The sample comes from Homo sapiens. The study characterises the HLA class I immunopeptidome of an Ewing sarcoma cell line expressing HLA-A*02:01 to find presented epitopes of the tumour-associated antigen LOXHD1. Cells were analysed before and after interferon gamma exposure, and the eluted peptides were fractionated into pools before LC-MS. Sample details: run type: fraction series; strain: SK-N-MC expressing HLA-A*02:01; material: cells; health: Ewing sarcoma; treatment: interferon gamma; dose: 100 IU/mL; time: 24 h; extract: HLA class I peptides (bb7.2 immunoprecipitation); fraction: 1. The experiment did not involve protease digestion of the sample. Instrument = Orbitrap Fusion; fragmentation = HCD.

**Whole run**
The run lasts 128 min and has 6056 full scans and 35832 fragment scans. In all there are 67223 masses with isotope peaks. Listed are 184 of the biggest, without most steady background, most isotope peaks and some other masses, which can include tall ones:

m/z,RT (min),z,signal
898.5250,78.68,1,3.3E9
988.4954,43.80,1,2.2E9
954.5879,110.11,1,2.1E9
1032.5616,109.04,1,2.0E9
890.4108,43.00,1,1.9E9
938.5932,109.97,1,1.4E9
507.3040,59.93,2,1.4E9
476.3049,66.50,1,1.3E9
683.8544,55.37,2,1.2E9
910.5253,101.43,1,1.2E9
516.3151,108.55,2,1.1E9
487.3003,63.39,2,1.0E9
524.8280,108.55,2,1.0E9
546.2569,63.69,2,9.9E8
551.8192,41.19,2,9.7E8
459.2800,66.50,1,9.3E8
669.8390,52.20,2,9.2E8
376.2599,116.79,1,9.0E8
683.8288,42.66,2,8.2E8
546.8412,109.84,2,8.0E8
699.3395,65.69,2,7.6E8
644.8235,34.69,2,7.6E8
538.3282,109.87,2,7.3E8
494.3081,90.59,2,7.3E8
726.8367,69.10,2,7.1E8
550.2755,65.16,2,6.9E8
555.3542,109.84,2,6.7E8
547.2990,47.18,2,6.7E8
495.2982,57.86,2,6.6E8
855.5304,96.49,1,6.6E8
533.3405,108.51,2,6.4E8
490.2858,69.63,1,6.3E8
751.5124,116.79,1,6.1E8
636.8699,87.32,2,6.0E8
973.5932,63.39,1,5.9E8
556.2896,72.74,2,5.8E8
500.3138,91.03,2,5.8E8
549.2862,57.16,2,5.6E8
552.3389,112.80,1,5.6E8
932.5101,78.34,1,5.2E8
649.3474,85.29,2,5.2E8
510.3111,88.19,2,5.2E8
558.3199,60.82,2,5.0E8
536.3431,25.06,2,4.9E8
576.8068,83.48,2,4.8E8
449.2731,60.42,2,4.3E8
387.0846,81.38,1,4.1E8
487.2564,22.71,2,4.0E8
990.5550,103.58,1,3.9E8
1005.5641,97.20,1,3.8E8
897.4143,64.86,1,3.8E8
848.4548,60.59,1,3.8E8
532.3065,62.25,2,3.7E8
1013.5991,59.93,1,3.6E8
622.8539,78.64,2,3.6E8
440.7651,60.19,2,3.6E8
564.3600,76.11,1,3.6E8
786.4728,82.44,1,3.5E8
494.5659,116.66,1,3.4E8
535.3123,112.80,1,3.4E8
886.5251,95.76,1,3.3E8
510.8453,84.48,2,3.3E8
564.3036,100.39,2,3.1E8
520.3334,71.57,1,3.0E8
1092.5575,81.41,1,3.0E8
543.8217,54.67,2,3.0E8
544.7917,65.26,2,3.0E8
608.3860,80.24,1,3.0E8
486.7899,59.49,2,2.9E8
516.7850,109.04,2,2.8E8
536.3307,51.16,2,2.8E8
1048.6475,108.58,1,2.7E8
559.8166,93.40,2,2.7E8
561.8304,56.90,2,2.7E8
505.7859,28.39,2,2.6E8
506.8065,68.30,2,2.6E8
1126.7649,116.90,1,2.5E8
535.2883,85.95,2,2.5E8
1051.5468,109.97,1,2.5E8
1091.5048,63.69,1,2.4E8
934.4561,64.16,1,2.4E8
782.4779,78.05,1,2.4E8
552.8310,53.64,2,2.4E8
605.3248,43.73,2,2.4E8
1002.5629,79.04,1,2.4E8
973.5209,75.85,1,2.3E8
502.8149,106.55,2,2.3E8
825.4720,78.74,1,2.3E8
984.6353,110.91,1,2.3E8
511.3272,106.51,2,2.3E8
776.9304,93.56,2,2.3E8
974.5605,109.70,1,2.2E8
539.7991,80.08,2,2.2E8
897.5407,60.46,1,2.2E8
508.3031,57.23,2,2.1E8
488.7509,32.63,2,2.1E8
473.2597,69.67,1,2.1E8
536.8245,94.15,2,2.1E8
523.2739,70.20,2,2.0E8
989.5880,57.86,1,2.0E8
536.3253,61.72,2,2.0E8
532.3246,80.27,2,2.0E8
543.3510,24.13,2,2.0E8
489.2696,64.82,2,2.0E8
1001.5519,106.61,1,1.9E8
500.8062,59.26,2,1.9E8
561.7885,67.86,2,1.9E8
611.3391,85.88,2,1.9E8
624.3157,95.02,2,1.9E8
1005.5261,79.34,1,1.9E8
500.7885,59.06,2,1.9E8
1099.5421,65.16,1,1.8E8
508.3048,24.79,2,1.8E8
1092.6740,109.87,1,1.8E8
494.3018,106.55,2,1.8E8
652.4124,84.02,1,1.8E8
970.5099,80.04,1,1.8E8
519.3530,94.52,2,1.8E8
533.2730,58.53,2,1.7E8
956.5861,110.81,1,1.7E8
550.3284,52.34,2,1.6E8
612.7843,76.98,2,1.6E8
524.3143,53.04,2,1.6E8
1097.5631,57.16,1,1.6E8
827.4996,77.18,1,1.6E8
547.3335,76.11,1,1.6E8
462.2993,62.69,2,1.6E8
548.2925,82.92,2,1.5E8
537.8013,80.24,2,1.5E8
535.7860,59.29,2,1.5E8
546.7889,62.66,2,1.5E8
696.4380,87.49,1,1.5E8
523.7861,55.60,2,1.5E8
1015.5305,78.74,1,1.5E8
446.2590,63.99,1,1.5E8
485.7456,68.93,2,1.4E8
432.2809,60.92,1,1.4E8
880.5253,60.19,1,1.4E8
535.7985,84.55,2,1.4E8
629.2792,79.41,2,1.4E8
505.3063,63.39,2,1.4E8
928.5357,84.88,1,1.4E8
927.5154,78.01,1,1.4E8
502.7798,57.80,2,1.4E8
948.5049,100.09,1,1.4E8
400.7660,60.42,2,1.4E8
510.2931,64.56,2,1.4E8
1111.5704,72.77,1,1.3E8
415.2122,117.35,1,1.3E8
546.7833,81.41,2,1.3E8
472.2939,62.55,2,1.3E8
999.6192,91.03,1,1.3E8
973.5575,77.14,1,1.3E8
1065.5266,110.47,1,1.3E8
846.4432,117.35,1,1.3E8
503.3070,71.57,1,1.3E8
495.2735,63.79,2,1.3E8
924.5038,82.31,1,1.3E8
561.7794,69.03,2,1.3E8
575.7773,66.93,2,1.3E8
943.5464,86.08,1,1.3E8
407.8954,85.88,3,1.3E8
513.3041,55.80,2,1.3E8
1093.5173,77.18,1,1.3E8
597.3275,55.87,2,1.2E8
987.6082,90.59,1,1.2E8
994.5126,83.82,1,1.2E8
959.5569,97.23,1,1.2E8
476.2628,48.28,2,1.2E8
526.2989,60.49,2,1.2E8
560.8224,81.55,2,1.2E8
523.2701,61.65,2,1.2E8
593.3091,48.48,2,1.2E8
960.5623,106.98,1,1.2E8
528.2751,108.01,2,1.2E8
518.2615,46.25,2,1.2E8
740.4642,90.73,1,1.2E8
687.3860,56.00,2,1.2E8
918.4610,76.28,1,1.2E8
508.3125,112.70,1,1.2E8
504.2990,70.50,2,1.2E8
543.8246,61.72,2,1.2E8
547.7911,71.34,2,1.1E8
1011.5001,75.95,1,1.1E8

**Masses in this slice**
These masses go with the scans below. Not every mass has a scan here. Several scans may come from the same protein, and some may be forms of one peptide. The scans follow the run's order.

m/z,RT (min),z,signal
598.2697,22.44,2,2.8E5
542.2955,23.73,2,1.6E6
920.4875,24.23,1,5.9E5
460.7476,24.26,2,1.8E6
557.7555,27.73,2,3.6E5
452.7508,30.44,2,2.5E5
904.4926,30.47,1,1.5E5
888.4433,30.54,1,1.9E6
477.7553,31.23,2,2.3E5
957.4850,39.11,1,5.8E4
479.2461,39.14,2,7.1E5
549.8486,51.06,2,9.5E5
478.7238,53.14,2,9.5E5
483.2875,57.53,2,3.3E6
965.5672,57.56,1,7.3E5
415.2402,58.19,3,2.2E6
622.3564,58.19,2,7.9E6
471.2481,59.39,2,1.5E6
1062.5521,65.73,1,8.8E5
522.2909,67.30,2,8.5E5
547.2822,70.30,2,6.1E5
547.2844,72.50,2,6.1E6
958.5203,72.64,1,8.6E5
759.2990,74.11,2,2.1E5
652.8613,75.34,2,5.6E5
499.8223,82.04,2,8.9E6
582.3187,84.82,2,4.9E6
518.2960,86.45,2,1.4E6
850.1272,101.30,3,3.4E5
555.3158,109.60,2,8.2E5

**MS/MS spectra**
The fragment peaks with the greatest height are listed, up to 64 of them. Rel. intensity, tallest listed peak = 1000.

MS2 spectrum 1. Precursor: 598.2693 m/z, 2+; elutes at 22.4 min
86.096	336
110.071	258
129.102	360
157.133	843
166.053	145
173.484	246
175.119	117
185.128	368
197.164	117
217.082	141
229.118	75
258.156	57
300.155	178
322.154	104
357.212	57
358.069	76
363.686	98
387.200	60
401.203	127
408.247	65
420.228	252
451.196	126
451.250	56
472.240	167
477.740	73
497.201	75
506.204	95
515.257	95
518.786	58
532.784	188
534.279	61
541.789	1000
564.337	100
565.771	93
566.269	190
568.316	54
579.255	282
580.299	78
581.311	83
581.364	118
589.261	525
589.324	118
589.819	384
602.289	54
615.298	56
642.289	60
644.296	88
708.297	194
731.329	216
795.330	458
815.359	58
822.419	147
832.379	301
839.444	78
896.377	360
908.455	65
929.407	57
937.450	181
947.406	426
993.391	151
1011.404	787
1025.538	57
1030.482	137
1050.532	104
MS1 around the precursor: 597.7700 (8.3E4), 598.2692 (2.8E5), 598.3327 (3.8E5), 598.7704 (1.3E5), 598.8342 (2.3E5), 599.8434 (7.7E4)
Top hit: ALDTSEQERM[Oxidation]
Conf.: confident
Fragment assignments:
86.10 immonium L/I
157.13 a2
166.05 y1
185.13 b2
217.08 int. DT
229.12 int. LD
258.16 y2-CH4SO
300.16 b3
322.15 y2
387.20 y3-CH4SO
401.20 b4
451.20 y3
497.20 y8-H2O++
506.20 y8++
515.26 y4-CH4SO
566.27 prec-CH4SO++
579.26 y4
589.26 prec-H2O++
644.30 y5-CH4SO
708.30 y5
731.33 y6-CH4SO
795.33 y6
832.38 y7-CH4SO
896.38 y7
947.41 y8-CH4SO
993.39 y8-H2O
1011.40 y8
1030.48 b9
Probable co-eluting peptide: KLDEEHRRL/2 at m/z 598.33, with b3 357.21, y4 581.36, b5 615.30, y6 839.44, b7 908.46

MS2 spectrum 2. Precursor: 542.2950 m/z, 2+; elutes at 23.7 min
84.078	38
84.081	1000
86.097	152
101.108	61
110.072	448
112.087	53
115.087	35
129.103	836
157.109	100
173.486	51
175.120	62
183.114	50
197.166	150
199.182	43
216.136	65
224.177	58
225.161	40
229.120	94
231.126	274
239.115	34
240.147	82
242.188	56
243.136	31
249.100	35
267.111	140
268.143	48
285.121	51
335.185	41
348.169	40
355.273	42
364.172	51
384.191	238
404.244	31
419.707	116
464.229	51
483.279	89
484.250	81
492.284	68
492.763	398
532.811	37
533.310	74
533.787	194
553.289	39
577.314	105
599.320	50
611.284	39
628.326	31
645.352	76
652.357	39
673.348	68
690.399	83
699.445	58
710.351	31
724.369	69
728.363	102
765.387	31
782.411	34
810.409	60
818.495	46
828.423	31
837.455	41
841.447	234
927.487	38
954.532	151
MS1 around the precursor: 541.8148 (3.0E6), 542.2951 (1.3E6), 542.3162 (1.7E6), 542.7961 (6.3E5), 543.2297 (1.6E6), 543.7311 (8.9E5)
Top hit: RQFPGSHRV
Conf.: probable
Fragment assignments:
110.07 immonium H
112.09 immonium R-NH3
268.14 b2-NH3
404.24 a3
533.79 prec-NH3++
652.36 y6
673.35 b6
782.41 a7
810.41 b7
927.49 y8
Probable co-eluting peptide: KLIESKHEV/2 at m/z 541.82, with b2 242.19, b3 355.27, y3 384.19, b6 699.45, y6 728.36, y7 841.45, y8 954.53

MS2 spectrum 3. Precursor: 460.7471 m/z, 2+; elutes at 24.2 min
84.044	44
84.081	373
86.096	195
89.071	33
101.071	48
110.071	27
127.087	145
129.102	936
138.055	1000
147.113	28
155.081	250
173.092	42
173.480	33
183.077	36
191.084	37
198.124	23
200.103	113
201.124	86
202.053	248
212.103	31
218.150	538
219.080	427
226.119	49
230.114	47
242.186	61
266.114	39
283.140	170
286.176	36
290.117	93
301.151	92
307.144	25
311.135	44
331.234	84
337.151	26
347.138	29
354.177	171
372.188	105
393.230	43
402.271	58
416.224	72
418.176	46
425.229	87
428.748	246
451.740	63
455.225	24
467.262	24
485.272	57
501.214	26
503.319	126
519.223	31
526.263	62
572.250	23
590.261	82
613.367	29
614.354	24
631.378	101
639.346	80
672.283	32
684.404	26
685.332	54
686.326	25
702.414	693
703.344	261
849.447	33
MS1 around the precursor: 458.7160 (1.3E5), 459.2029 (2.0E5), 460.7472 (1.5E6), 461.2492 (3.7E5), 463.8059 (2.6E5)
Top hit: AM[Oxidation]AQTAIKA
Conf.: confident
Fragment assignments:
84.04 immonium Q-NH3
84.08 immonium K-NH3
86.10 immonium L/I
101.07 immonium Q
155.08 b2-CH4SO
173.09 int. TA
191.08 a2
200.10 int. AQ
201.12 y2-NH3
212.10 int. QT-H2O
218.15 y2
219.08 b2
226.12 b3-CH4SO
230.11 int. QT
242.19 int. IK
283.14 int. AQT-H2O
286.18 int. TAI
290.12 b3
301.15 int. AQT
331.23 y3
347.14 int. M[Oxidation]AQ
354.18 b4-CH4SO
372.19 int. AQTA
393.23 y8-CH4SO++
402.27 y4
416.22 b8++
418.18 b4
425.23 y8++
428.75 prec-CH4SO++
451.74 prec-H2O++
455.23 b5-CH4SO
501.21 b5-H2O
503.32 y5
519.22 b5
526.26 b6-CH4SO
572.25 b6-H2O
590.26 b6
613.37 y6-H2O
614.35 y6-NH3
631.38 y6
639.35 b7-CH4SO
684.40 y7-H2O
685.33 b7-H2O
702.41 y7
703.34 b7
849.45 y8

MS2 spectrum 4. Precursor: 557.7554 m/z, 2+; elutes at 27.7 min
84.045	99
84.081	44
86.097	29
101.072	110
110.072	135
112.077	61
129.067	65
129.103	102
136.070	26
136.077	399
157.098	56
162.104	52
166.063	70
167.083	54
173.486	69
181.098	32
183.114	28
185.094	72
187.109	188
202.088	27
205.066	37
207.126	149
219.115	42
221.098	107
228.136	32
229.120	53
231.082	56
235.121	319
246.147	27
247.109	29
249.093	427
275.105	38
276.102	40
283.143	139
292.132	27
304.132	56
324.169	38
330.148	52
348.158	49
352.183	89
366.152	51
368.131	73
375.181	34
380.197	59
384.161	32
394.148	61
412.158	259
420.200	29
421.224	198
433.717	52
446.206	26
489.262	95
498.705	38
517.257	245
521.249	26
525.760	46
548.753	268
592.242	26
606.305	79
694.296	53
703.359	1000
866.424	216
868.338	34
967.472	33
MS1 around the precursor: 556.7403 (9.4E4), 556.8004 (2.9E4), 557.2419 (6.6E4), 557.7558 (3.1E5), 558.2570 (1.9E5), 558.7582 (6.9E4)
Top hit: M[Oxidation]TYPGQPHPA
Conf.: confident
Fragment assignments:
84.05 immonium Q-NH3
101.07 immonium Q
110.07 immonium H
136.08 immonium Y
185.09 b2-CH4SO
187.11 y2
207.13 int. PH-CO
221.10 a2
231.08 b2-H2O
235.12 int. PH
249.09 b2
283.14 int. PGQ
324.17 y3
348.16 b3-CH4SO
352.18 y7++
380.20 int. PGQP
384.16 a3
394.15 b3-H2O
412.16 b3
420.20 int. GQPH
421.22 y4
433.72 y8++
446.21 int. YPGQ
517.26 int. PGQPH
525.76 prec-CH4SO++
548.75 prec-H2O++
606.31 y6
694.30 b6
703.36 y7
866.42 y8
967.47 y9

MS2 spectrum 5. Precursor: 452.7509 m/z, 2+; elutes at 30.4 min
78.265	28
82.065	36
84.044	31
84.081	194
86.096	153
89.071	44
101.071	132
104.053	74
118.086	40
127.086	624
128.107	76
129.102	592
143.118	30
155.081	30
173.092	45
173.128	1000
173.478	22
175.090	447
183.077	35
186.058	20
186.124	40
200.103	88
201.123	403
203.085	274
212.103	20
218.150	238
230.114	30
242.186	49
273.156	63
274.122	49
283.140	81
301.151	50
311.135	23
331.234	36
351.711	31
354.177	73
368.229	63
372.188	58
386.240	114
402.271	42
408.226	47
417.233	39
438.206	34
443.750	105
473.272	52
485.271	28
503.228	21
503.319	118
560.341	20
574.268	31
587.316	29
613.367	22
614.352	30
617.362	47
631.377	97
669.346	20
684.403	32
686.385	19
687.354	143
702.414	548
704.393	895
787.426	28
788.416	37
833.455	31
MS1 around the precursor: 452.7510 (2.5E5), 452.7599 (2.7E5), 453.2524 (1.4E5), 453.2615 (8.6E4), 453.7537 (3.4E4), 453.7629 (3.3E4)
Compared with scan 3, the neutral mass is about 15.99 Da lighter. Shared peaks include that scan's y2, y3, y4, y5, y6 and y7. Shifted by that mass: that scan's b2 to 203.09, b3 to 274.12, b5 to 503.23, b6 to 574.27, b7 to 687.35.
Top hit: AMAQTAIKA
Conf.: confident
Fragment assignments:
84.04 immonium Q-NH3
84.08 immonium K-NH3
86.10 immonium L/I
101.07 immonium Q
104.05 immonium M
175.09 a2
201.12 y2-NH3
203.09 b2
218.15 y2
274.12 b3
283.14 int. AQT-H2O
301.15 int. AQT
331.23 y3
351.71 y7++
372.19 int. AQTA
402.27 y4
408.23 b8++
417.23 y8++
503.23 b5
503.32 y5
574.27 b6
613.37 y6-H2O
614.35 y6-NH3
631.38 y6
669.35 b7-H2O
684.40 y7-H2O
687.35 b7
702.41 y7
833.46 y8
Probable co-eluting peptide: TVSGKLSNV/2 at m/z 452.76, with y1 118.09, b5 473.27, y5 560.34, y6 617.36, y7 704.39, b8 787.43

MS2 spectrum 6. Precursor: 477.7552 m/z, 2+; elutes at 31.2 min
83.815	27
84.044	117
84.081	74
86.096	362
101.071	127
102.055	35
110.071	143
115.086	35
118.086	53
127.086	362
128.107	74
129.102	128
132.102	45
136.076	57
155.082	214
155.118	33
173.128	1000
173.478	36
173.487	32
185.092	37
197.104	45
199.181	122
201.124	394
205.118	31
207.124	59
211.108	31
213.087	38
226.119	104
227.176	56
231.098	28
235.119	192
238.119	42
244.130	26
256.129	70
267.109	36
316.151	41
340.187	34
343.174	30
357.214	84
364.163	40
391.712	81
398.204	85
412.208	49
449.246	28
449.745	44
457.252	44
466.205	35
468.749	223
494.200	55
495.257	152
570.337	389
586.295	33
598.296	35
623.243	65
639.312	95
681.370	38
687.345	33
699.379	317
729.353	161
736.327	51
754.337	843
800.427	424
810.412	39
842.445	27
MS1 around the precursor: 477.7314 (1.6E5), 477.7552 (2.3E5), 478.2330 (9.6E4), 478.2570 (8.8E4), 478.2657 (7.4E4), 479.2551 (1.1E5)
Top hit: GPTEGRPQL
Conf.: confident
Fragment assignments:
84.04 immonium E-H2O
86.10 immonium L/I
101.07 immonium Q
102.06 immonium E
127.09 a2
132.10 y1
155.08 b2
238.12 b3-H2O
256.13 b3
340.19 y3-NH3
343.17 int. EGR
357.21 y3
391.71 y7-H2O++
412.21 b8++
449.25 y8++
468.75 prec-H2O++
570.34 y5
598.30 b6
681.37 y6-H2O
699.38 y6
800.43 y7
Probable co-eluting peptide: TVDGSPHEL/2 at m/z 477.73, with b2 201.12, b3 316.15, y3 398.20, y4 495.26, y6 639.31, y7 754.34

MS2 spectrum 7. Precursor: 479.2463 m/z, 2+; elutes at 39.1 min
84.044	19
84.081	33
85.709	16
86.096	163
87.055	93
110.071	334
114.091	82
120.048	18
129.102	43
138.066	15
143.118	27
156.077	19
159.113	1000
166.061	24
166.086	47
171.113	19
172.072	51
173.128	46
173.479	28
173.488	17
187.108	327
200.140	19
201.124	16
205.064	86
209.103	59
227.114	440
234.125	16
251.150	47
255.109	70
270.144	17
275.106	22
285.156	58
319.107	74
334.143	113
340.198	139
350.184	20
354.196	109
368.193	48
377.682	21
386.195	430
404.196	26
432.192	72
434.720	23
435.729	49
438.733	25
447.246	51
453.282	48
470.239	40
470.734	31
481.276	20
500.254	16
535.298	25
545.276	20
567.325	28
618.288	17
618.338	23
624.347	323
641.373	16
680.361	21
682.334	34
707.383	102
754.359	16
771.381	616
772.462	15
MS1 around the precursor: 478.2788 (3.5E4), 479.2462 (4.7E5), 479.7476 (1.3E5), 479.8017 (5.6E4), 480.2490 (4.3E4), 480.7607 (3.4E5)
Top hit: SVM[Oxidation]GNIIHA
Conf.: confident
Fragment assignments:
86.10 immonium L/I
87.06 immonium N
110.07 immonium H
159.11 a2
172.07 int. GN
187.11 b2
205.06 int. M[Oxidation]G
209.10 y2-H2O
227.11 y2
251.15 int. IH
270.14 b3-CH4SO
285.16 int. GNI
319.11 int. M[Oxidation]GN
334.14 b3
340.20 y3
354.20 y7-CH4SO++
377.68 y7-NH3++
386.20 y7++
432.19 int. M[Oxidation]GNI
434.72 b8++
435.73 y8++
447.25 prec-CH4SO++
453.28 y4
470.24 prec-H2O++
470.73 prec-NH3++
567.33 y5
618.29 b6
624.35 y6
707.38 y7-CH4SO
754.36 y7-NH3
771.38 y7

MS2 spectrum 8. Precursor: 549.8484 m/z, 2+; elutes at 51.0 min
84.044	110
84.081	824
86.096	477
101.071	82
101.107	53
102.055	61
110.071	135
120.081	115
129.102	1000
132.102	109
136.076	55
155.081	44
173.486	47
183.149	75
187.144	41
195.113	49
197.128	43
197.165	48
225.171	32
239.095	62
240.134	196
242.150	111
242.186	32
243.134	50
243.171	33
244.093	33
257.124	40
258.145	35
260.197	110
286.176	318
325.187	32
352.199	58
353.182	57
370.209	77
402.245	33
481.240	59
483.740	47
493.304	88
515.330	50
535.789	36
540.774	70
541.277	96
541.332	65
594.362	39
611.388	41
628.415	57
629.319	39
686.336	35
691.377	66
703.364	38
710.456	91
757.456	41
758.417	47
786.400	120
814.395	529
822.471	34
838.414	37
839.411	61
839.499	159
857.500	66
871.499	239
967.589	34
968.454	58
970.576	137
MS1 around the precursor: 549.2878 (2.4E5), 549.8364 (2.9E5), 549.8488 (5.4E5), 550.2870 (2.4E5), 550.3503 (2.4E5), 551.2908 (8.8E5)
Top hit: KLQQLVEKI
Conf.: confident
Fragment assignments:
84.04 immonium E-H2O
84.08 immonium K-NH3
86.10 immonium L/I
101.07 immonium Q
101.11 a1
102.06 immonium E
132.10 y1
242.19 b2
243.17 y2-NH3
260.20 y2
370.21 int. LQQ
541.33 prec-NH3++
594.36 b5-NH3
611.39 b5
710.46 b6
822.47 b7-NH3
839.50 b7
967.59 b8

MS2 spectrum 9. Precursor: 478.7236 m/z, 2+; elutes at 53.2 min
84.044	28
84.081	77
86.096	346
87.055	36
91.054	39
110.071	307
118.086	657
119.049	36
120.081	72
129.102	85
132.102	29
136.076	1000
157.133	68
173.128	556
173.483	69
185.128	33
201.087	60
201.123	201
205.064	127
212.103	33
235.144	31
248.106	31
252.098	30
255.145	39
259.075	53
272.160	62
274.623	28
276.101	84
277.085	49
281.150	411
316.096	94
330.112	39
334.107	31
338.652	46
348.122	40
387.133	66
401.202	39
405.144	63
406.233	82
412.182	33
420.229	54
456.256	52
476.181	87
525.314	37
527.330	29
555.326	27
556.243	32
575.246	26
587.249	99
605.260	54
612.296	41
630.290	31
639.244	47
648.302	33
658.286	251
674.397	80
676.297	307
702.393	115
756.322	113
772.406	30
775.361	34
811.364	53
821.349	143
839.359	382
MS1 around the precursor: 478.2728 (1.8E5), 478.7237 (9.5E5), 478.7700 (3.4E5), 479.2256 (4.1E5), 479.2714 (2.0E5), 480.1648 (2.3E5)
Top hit: SIAEM[Oxidation]GAYV
Conf.: confident
Fragment assignments:
84.04 immonium E-H2O
86.10 immonium L/I
118.09 y1
136.08 immonium Y
157.13 int. IA-CO
173.13 a2
185.13 int. IA
201.09 int. AE
201.12 b2
205.06 int. M[Oxidation]G
259.08 int. EM[Oxidation]-H2O
272.16 b3
276.10 int. M[Oxidation]GA
277.09 int. EM[Oxidation]
281.15 y2
316.10 int. EM[Oxidation]G-H2O
330.11 int. AEM[Oxidation]-H2O
334.11 int. EM[Oxidation]G
348.12 int. AEM[Oxidation]
401.20 b4
405.14 int. AEM[Oxidation]G
556.24 y5
587.25 b6-H2O
605.26 b6
612.30 b7-CH4SO
648.30 a7
658.29 b7-H2O
676.30 b7
756.32 y7
775.36 b8-CH4SO
811.36 a8
821.35 b8-H2O
839.36 b8

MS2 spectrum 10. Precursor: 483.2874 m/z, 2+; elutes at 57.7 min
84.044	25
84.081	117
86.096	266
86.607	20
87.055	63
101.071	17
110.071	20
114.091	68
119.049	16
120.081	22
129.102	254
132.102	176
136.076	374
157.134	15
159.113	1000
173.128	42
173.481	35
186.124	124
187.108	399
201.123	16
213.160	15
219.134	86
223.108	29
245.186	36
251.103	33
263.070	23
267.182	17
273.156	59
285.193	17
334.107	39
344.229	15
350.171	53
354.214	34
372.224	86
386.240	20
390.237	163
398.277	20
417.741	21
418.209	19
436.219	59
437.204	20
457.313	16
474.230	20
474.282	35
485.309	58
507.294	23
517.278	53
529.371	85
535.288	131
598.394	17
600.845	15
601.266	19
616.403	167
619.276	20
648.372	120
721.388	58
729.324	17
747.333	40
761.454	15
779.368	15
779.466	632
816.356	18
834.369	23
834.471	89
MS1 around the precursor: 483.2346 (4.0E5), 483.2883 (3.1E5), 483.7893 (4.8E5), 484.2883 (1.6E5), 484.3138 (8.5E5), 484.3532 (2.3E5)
Top hit: SVYSGKVLL
Conf.: confident
Fragment assignments:
84.08 immonium K-NH3
86.10 immonium L/I
114.09 y1-H2O
132.10 y1
136.08 immonium Y
159.11 a2
186.12 int. GK
187.11 b2
213.16 int. VL
223.11 int. YS-CO
245.19 y2
251.10 int. YS
273.16 int. SGK
285.19 int. GKV
350.17 b3
372.22 int. SGKV
390.24 y7++
398.28 int. GKVL
417.74 b8++
436.22 int. YSGK
437.20 b4
474.28 prec-H2O++
529.37 y5
598.39 y6-H2O
616.40 y6
721.39 b7
761.45 y7-H2O
779.47 y7
834.47 b8

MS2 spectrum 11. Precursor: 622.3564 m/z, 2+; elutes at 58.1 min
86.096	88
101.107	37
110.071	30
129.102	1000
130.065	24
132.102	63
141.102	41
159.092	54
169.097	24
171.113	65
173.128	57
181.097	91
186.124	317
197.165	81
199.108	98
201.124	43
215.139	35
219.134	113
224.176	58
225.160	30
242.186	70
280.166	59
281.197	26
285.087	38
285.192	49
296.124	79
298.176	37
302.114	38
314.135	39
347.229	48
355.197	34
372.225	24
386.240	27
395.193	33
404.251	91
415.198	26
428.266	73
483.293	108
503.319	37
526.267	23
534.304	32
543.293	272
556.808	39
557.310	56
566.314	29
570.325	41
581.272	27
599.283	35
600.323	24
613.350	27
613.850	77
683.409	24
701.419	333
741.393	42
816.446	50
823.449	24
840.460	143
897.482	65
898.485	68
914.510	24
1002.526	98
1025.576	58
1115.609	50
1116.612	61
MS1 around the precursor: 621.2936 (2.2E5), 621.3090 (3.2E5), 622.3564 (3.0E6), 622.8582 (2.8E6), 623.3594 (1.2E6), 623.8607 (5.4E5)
Top hit: KLWDPTVGKSL
Conf.: confident
Fragment assignments:
86.10 immonium L/I
101.11 a1
132.10 y1
159.09 immonium W
171.11 int. PT-CO
181.10 int. PT-H2O
186.12 int. GK
199.11 int. PT
201.12 y2-H2O
219.13 y2
224.18 b2-H2O
225.16 b2-NH3
242.19 b2
280.17 int. PTV-H2O
285.19 int. VGK
296.12 int. DPT-H2O
298.18 int. PTV
302.11 int. WD
314.14 int. DPT
347.23 y3
355.20 int. PTVG
372.23 int. VGKS
386.24 y4-H2O
404.25 y4
415.20 int. LWD
428.27 b3
483.29 int. PTVGK
503.32 y5
526.27 b4-NH3
543.29 b4
556.81 b10++
570.33 int. PTVGKS
613.35 prec-H2O++
683.41 y7-H2O
701.42 y7
741.39 b6
816.45 y8
840.46 b7
897.48 b8
898.49 b8 isotope
1002.53 y9
1025.58 b9
1115.61 y10
1116.61 y10 isotope

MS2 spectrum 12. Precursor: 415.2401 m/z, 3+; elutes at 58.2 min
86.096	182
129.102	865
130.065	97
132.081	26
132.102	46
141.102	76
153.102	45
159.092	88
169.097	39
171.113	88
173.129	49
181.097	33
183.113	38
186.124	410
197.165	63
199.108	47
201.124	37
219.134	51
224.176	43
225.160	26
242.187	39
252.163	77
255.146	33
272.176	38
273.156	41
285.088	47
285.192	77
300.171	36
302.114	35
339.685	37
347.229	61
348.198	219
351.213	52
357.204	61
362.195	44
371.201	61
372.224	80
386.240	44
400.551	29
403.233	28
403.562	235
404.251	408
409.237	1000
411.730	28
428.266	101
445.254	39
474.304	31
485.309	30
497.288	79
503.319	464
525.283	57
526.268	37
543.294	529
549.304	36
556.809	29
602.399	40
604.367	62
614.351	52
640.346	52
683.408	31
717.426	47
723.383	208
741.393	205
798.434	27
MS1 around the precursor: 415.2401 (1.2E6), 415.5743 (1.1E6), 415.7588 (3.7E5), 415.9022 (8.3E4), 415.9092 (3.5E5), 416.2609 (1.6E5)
The same neutral mass as scan 11, in a different charge state and at about the same time. Shared peaks include scan 11's b4, b6, b10++, y1, y2, y3, y4 and y5.
Top hit: KLWDPTVGKSL
Conf.: confident
Fragment assignments:
86.10 immonium L/I
132.10 y1
159.09 immonium W
171.11 int. PT-CO
181.10 int. PT-H2O
186.12 int. GK
199.11 int. PT
201.12 y2-H2O
219.13 y2
224.18 b2-H2O
225.16 b2-NH3
242.19 b2
252.16 y5++
255.15 int. GKS-H2O
272.18 int. LW-CO
273.16 int. GKS
285.19 int. VGK
300.17 int. LW
302.11 int. WD
347.23 y3
351.21 y7++
362.20 b6-H2O++
371.20 b6++
372.22 int. VGKS
386.24 y4-H2O
404.25 y4
409.24 prec-H2O+++
411.73 b7-H2O++
428.27 b3
485.31 y5-H2O
503.32 y5
525.28 b4-H2O
526.27 b4-NH3
543.29 b4
549.30 y10-H2O++
556.81 b10++
604.37 y6
640.35 b5
683.41 y7-H2O
723.38 b6-H2O
741.39 b6
798.43 y8-H2O

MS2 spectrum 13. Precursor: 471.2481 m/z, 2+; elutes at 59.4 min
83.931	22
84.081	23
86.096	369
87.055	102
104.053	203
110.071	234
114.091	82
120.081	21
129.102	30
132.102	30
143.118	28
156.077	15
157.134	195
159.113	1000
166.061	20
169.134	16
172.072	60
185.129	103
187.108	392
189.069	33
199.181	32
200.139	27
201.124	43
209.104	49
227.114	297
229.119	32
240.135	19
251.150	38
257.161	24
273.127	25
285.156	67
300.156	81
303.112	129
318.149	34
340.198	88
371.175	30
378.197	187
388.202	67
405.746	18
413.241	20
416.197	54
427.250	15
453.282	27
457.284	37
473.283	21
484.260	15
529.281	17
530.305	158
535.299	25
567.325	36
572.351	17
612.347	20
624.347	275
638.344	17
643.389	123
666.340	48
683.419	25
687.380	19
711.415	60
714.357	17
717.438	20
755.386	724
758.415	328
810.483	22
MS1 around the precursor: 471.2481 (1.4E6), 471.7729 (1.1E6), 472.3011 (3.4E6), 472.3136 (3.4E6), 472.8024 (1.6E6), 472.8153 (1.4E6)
Relative to scan 7, the neutral mass is about 16.00 Da lighter. The peaks in common include that scan's b2, y2, y3, y4, y5 and y6. Moved by the same mass, divided by the ion's charge: that scan's b3 to 318.15, y7 to 755.39, y7++ to 378.20.
Top hit: SVMGNIIHA
Conf.: confident
Fragment assignments:
86.10 immonium L/I
87.06 immonium N
104.05 immonium M
110.07 immonium H
159.11 a2
172.07 int. GN
187.11 b2
189.07 int. MG
209.10 y2-H2O
227.11 y2
251.15 int. IH
285.16 int. GNI
303.11 int. MGN
318.15 b3
340.20 y3
378.20 y7++
416.20 int. MGNI
453.28 y4
567.33 y5
624.35 y6
755.39 y7

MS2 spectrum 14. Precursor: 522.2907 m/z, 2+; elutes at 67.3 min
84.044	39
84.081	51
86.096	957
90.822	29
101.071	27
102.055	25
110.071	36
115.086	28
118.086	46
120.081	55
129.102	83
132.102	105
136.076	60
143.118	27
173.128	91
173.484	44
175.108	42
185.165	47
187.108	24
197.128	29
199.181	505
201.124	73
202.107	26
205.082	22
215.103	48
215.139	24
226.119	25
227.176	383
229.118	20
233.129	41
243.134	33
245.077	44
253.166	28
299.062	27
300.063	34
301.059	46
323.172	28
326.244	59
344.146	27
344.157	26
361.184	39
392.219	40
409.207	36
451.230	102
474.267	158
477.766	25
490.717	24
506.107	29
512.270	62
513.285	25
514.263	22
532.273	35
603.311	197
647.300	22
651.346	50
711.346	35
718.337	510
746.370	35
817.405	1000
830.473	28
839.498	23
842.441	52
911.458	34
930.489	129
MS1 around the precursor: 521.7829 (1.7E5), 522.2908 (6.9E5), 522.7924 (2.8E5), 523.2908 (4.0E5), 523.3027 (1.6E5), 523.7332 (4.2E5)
Top hit: LLVDELRDA
Conf.: confident
Fragment assignments:
84.04 immonium E-H2O
86.10 immonium L/I
102.06 immonium E
187.11 int. VD-CO
199.18 a2
205.08 y2
215.10 int. VD
215.14 int. EL-CO
227.18 b2
243.13 int. EL
245.08 int. DE
326.24 b3
344.15 int. VDE
344.16 y3-NH3
361.18 y3
409.21 y7++
474.27 y4
477.77 b8++
513.29 prec-H2O++
514.26 int. DELR
603.31 y5
718.34 y6
817.41 y7
839.50 b7
930.49 y8

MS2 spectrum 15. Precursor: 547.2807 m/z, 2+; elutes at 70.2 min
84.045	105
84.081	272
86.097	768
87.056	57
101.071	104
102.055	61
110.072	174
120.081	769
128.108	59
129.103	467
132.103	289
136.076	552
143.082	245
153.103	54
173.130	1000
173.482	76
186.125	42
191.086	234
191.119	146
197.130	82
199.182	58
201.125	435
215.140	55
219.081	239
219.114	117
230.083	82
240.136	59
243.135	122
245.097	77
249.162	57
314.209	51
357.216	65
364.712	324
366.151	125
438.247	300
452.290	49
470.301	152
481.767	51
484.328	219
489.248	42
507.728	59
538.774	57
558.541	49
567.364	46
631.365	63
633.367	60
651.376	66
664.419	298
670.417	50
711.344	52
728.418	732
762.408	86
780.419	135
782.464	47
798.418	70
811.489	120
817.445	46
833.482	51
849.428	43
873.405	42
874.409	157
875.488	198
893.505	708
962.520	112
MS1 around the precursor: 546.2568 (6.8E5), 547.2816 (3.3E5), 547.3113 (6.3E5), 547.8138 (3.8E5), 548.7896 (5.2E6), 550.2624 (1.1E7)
Top hit: SMFPM[Oxidation]PRVI
Conf.: probable
Fragment assignments:
86.10 immonium L/I
120.08 immonium F
132.10 y1
191.09 a2
219.08 b2
364.71 y6++
366.15 b3
438.25 y7++
484.33 y4
538.77 prec-NH3++
567.36 y5-CH4SO
631.37 y5
664.42 y6-CH4SO
728.42 y6
811.49 y7-CH4SO
875.49 y7
Probable co-eluting peptide: TVLEKVYEL/2 at m/z 547.31, with b2 201.13, b3 314.21, y5 651.38, b6 670.42, y6 780.42, b7 833.48, y7 893.51

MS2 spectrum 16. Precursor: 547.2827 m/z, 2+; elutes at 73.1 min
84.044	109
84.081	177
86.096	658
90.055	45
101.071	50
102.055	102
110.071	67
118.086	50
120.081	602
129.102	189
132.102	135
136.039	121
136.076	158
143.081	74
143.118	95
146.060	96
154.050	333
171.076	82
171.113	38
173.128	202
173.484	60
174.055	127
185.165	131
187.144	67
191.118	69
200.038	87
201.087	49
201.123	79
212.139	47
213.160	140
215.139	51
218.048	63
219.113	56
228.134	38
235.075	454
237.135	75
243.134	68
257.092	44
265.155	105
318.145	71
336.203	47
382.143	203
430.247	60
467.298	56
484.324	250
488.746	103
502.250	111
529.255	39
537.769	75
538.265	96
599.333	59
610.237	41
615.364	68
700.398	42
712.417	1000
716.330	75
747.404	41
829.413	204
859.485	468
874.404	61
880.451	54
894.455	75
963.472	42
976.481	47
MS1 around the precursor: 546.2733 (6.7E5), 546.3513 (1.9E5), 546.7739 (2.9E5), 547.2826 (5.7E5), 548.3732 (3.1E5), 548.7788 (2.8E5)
Top hit: SM[Oxidation]FPMPRVI
Conf.: probable
Fragment assignments:
86.10 immonium L/I
120.08 immonium F
132.10 y1
171.08 b2-CH4SO
213.16 y2-H2O
235.08 b2
318.15 b3-CH4SO
382.14 b3
430.25 y7++
467.30 y4-NH3
484.32 y4
610.24 b5
615.36 y5
712.42 y6
859.49 y7

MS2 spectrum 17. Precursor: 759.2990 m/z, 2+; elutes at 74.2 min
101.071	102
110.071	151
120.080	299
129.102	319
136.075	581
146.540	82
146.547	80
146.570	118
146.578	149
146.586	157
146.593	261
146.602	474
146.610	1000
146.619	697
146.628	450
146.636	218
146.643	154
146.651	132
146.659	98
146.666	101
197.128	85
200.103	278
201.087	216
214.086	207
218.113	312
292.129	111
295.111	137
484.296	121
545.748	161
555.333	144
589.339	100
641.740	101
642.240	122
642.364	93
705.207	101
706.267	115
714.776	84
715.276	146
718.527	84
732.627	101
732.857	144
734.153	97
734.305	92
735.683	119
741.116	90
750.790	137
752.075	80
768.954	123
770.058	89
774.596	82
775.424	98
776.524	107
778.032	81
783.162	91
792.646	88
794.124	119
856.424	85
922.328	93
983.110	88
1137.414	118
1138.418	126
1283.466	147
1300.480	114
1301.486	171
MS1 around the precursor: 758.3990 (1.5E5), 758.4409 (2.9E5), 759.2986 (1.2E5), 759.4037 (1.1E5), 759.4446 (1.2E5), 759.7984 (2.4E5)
Top hit: FM[Oxidation]YDSFDNTYQA
Conf.: probable
Fragment assignments:
101.07 immonium Q
120.08 immonium F
136.08 immonium Y
200.10 y2-H2O
201.09 y2-NH3
218.11 y2
295.11 b2
750.79 prec-NH3++
922.33 b7
1137.41 b9
1138.42 b9 isotope
1300.48 b10
1301.49 b10 isotope

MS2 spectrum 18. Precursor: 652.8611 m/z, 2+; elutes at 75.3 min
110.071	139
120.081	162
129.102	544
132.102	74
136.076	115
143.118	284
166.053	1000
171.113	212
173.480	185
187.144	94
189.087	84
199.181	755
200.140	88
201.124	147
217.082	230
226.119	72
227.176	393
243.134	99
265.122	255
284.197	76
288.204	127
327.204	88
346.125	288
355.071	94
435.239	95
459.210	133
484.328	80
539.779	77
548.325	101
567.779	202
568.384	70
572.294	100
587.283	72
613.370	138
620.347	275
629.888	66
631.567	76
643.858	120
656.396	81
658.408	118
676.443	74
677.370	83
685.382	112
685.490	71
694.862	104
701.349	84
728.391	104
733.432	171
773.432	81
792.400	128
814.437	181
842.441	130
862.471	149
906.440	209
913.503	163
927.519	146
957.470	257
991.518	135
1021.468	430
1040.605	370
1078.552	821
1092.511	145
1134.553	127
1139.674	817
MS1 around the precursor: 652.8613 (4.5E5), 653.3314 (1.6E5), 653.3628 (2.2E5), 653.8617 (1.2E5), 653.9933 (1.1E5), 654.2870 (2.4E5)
Top hit: ILSEELKNLVM[Oxidation]
Conf.: confident
Fragment assignments:
166.05 y1
189.09 int. SE-CO
199.18 a2
201.12 y2-CH4SO
217.08 int. SE
227.18 b2
243.13 int. EL
265.12 y2
327.20 int. NLV
346.13 int. SEE
459.21 int. LSEE
539.78 y9++
572.29 b5
620.35 y5
643.86 prec-H2O++
685.38 b6
733.43 y6
862.47 y7
927.52 b8
991.52 y8
1040.61 b9
1078.55 y9
1139.67 b10

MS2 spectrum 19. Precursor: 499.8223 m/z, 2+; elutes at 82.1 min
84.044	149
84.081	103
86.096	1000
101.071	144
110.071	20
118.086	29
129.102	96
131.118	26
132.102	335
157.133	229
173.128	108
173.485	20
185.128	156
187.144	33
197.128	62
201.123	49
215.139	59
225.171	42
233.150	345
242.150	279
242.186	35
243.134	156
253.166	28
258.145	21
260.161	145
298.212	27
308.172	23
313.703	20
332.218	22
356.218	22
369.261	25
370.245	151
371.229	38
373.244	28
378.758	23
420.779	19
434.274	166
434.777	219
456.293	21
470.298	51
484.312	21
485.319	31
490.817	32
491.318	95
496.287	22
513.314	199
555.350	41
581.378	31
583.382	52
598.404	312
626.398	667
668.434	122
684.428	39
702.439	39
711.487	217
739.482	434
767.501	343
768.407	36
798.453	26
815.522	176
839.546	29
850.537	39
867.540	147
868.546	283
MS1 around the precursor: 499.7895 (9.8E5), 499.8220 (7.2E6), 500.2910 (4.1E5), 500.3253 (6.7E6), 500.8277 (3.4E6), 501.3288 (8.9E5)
Top hit: RLVSGLLQL
Conf.: confident
Fragment assignments:
84.04 immonium Q-NH3
86.10 immonium L/I
101.07 immonium Q
132.10 y1
242.15 y2-H2O
243.13 y2-NH3
253.17 b2-NH3
258.15 int. SGL
260.16 y2
313.70 b6++
356.22 y3-NH3
369.26 b3
370.25 b7++
371.23 int. SGLL
373.24 y3
434.27 b8++
456.29 b4
485.32 a5
490.82 prec-H2O++
496.29 b5-NH3
513.31 b5
598.40 a6
626.40 b6
711.49 a7
739.48 b7
839.55 a8
867.54 b8

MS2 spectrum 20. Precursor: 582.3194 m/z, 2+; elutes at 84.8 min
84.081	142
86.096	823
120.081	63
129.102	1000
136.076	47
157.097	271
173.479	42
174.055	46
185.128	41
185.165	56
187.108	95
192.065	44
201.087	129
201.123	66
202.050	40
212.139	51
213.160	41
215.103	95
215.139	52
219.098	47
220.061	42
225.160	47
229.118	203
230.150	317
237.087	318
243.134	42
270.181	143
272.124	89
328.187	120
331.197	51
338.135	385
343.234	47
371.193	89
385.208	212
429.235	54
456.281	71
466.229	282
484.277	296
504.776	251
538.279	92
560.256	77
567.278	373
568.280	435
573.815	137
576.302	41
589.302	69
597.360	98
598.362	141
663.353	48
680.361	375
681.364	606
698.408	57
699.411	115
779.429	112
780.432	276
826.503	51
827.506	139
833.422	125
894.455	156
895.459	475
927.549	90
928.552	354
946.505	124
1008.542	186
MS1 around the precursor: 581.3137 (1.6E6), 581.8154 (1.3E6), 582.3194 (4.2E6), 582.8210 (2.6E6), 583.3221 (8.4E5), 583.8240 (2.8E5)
Top hit: not identified

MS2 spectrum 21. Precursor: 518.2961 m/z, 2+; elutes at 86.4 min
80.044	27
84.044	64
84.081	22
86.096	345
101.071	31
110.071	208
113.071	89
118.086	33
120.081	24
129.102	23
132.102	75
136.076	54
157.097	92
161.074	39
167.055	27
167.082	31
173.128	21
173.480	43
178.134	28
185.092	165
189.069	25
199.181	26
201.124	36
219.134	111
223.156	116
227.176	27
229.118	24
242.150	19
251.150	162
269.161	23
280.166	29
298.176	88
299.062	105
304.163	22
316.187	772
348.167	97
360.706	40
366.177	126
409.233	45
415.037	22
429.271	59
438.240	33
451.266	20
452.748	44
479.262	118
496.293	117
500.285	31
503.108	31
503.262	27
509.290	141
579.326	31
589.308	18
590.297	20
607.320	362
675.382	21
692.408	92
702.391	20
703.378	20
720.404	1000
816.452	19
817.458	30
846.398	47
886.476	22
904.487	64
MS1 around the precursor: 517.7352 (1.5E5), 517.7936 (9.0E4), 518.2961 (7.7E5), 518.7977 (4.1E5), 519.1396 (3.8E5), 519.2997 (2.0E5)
Top hit: HLDLQLPSL
Conf.: confident
Fragment assignments:
84.04 immonium Q-NH3
86.10 immonium L/I
101.07 immonium Q
110.07 immonium H
132.10 y1
157.10 int. PS-CO
167.08 int. PS-H2O
185.09 int. PS
201.12 y2-H2O
219.13 y2
223.16 a2
229.12 int. LD
242.15 int. LQ
251.15 b2
298.18 y3-H2O
304.16 b5++
316.19 y3
348.17 b3-H2O
360.71 b6++
366.18 b3
409.23 b7++
429.27 y4
451.27 a4
452.75 b8++
479.26 b4
509.29 prec-H2O++
579.33 a5
589.31 b5-H2O
590.30 b5-NH3
607.32 b5
692.41 a6
702.39 b6-H2O
703.38 b6-NH3
720.40 b6
817.46 b7
886.48 b8-H2O
904.49 b8

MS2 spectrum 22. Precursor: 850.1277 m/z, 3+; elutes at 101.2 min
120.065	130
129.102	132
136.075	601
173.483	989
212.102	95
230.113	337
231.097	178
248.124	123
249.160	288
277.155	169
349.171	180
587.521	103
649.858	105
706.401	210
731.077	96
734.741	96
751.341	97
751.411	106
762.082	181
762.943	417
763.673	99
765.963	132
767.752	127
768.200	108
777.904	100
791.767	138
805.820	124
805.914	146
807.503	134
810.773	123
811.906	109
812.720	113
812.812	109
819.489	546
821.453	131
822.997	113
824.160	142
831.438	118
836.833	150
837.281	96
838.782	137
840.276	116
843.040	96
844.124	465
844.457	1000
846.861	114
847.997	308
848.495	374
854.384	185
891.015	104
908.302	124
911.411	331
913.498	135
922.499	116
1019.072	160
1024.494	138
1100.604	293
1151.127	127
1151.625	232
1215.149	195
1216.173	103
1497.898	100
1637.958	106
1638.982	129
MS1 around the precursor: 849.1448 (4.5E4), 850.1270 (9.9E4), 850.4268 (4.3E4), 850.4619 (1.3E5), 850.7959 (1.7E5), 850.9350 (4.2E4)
Top hit: YLTSQLPPLREIILGPSSAYTQT
Conf.: probable
Fragment assignments:
120.07 y1
136.08 immonium Y
230.11 y2-H2O
231.10 y2-NH3
248.12 y2
249.16 a2
277.16 b2
349.17 y3
649.86 b11++
706.40 b12++
762.94 b13++
819.49 b14++
844.12 prec-H2O+++
844.46 prec-NH3+++
848.00 b15++
848.50 b15++ isotope
854.38 y8
911.41 y9
1019.07 b19++
1024.49 y10
1100.60 b20++
1151.13 b21++
1151.63 b21++ isotope
1215.15 b22++
1637.96 b14

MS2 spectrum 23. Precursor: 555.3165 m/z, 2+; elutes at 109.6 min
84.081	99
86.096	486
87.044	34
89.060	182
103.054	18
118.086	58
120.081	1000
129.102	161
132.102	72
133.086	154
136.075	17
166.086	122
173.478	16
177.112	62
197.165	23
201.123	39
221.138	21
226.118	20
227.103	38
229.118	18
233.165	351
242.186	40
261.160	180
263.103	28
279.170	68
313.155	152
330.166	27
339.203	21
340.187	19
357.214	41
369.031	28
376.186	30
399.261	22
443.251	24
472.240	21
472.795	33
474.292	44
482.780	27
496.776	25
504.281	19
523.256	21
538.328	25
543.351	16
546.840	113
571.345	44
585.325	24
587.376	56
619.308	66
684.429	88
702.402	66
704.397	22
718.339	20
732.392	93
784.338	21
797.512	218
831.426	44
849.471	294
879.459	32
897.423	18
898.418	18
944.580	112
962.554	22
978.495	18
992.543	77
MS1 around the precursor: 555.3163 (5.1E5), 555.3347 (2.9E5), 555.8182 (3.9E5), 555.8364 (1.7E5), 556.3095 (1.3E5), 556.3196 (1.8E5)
Top hit: FLFDLKDLV
Conf.: confident
Fragment assignments:
84.08 immonium K-NH3
86.10 immonium L/I
118.09 y1
120.08 immonium F
201.12 int. DL-CO
229.12 int. DL
233.17 a2
261.16 b2
263.10 int. FD
357.21 int. DLK
376.19 int. LFD
472.24 int. DLKD
474.29 y4
496.78 b8++
504.28 int. FDLK
523.26 b4
587.38 y5
702.40 y6
849.47 y7
879.46 b7
962.55 y8
992.54 b8
Probable co-eluting peptide: KITDIIIFF/2 at m/z 555.33, with y1 166.09, b2 242.19, y2 313.16, b5 571.35, b6 684.43, b7 797.51, b8 944.58

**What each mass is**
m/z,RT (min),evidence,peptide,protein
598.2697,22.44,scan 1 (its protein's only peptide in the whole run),ALDTSEQERM[Oxidation],RFWD3 (rests on one peptide)
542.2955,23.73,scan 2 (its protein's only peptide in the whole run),RQFPGSHRV,EMC2 (rests on one peptide)
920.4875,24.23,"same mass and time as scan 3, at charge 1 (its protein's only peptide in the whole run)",AM[Oxidation]AQTAIKA,CELF1 (rests on one peptide)
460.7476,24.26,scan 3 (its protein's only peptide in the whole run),AM[Oxidation]AQTAIKA,CELF1 (rests on one peptide)
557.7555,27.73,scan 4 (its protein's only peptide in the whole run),M[Oxidation]TYPGQPHPA,HES1 (rests on one peptide)
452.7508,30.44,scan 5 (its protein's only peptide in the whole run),AMAQTAIKA,CELF1 (rests on one peptide)
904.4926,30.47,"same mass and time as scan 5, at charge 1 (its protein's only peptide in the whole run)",AMAQTAIKA,CELF1 (rests on one peptide)
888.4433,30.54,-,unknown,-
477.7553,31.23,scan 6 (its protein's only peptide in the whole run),GPTEGRPQL,MRPS12 (rests on one peptide)
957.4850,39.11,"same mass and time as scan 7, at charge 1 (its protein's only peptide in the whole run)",SVM[Oxidation]GNIIHA,SETD1A (rests on one peptide)
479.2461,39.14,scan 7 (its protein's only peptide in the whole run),SVM[Oxidation]GNIIHA,SETD1A (rests on one peptide)
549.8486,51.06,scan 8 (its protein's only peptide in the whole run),KLQQLVEKI,SALL2 (rests on one peptide)
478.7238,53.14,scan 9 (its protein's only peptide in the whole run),SIAEM[Oxidation]GAYV,EIF2S1 (rests on one peptide)
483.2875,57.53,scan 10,SVYSGKVLL,SLC30A6
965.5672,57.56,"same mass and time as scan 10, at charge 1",SVYSGKVLL,SLC30A6
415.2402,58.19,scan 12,KLWDPTVGKSL,PEX7
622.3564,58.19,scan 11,KLWDPTVGKSL,PEX7
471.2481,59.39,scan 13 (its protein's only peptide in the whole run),SVMGNIIHA,SETD1A (rests on one peptide)
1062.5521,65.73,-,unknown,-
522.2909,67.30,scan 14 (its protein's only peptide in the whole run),LLVDELRDA,ARF4 (rests on one peptide)
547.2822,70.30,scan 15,SMFPM[Oxidation]PRVI,SLC7A1 (or a close relative)
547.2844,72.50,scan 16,SM[Oxidation]FPMPRVI,SLC7A1 (or a close relative)
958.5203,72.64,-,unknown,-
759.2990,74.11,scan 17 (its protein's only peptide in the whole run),FM[Oxidation]YDSFDNTYQA,RAB6A (or a close relative) (rests on one peptide)
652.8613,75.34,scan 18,ILSEELKNLVM[Oxidation],RPP40
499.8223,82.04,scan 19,RLVSGLLQL,MCMBP
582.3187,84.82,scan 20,unknown,-
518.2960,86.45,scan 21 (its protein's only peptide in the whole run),HLDLQLPSL,ZC3HC1 (rests on one peptide)
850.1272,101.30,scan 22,YLTSQLPPLREIILGPSSAYTQT,NFE2L1
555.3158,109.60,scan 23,FLFDLKDLV,SLC7A1

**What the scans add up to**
- Scans 15, 16 and 23: 2 peptides of High affinity cationic amino acid transporter 1 (SLC7A1, P30825). These scans cover residues 354-362 and 401-409 of its 629 residues. 1 of the peptides could also come from a close relative.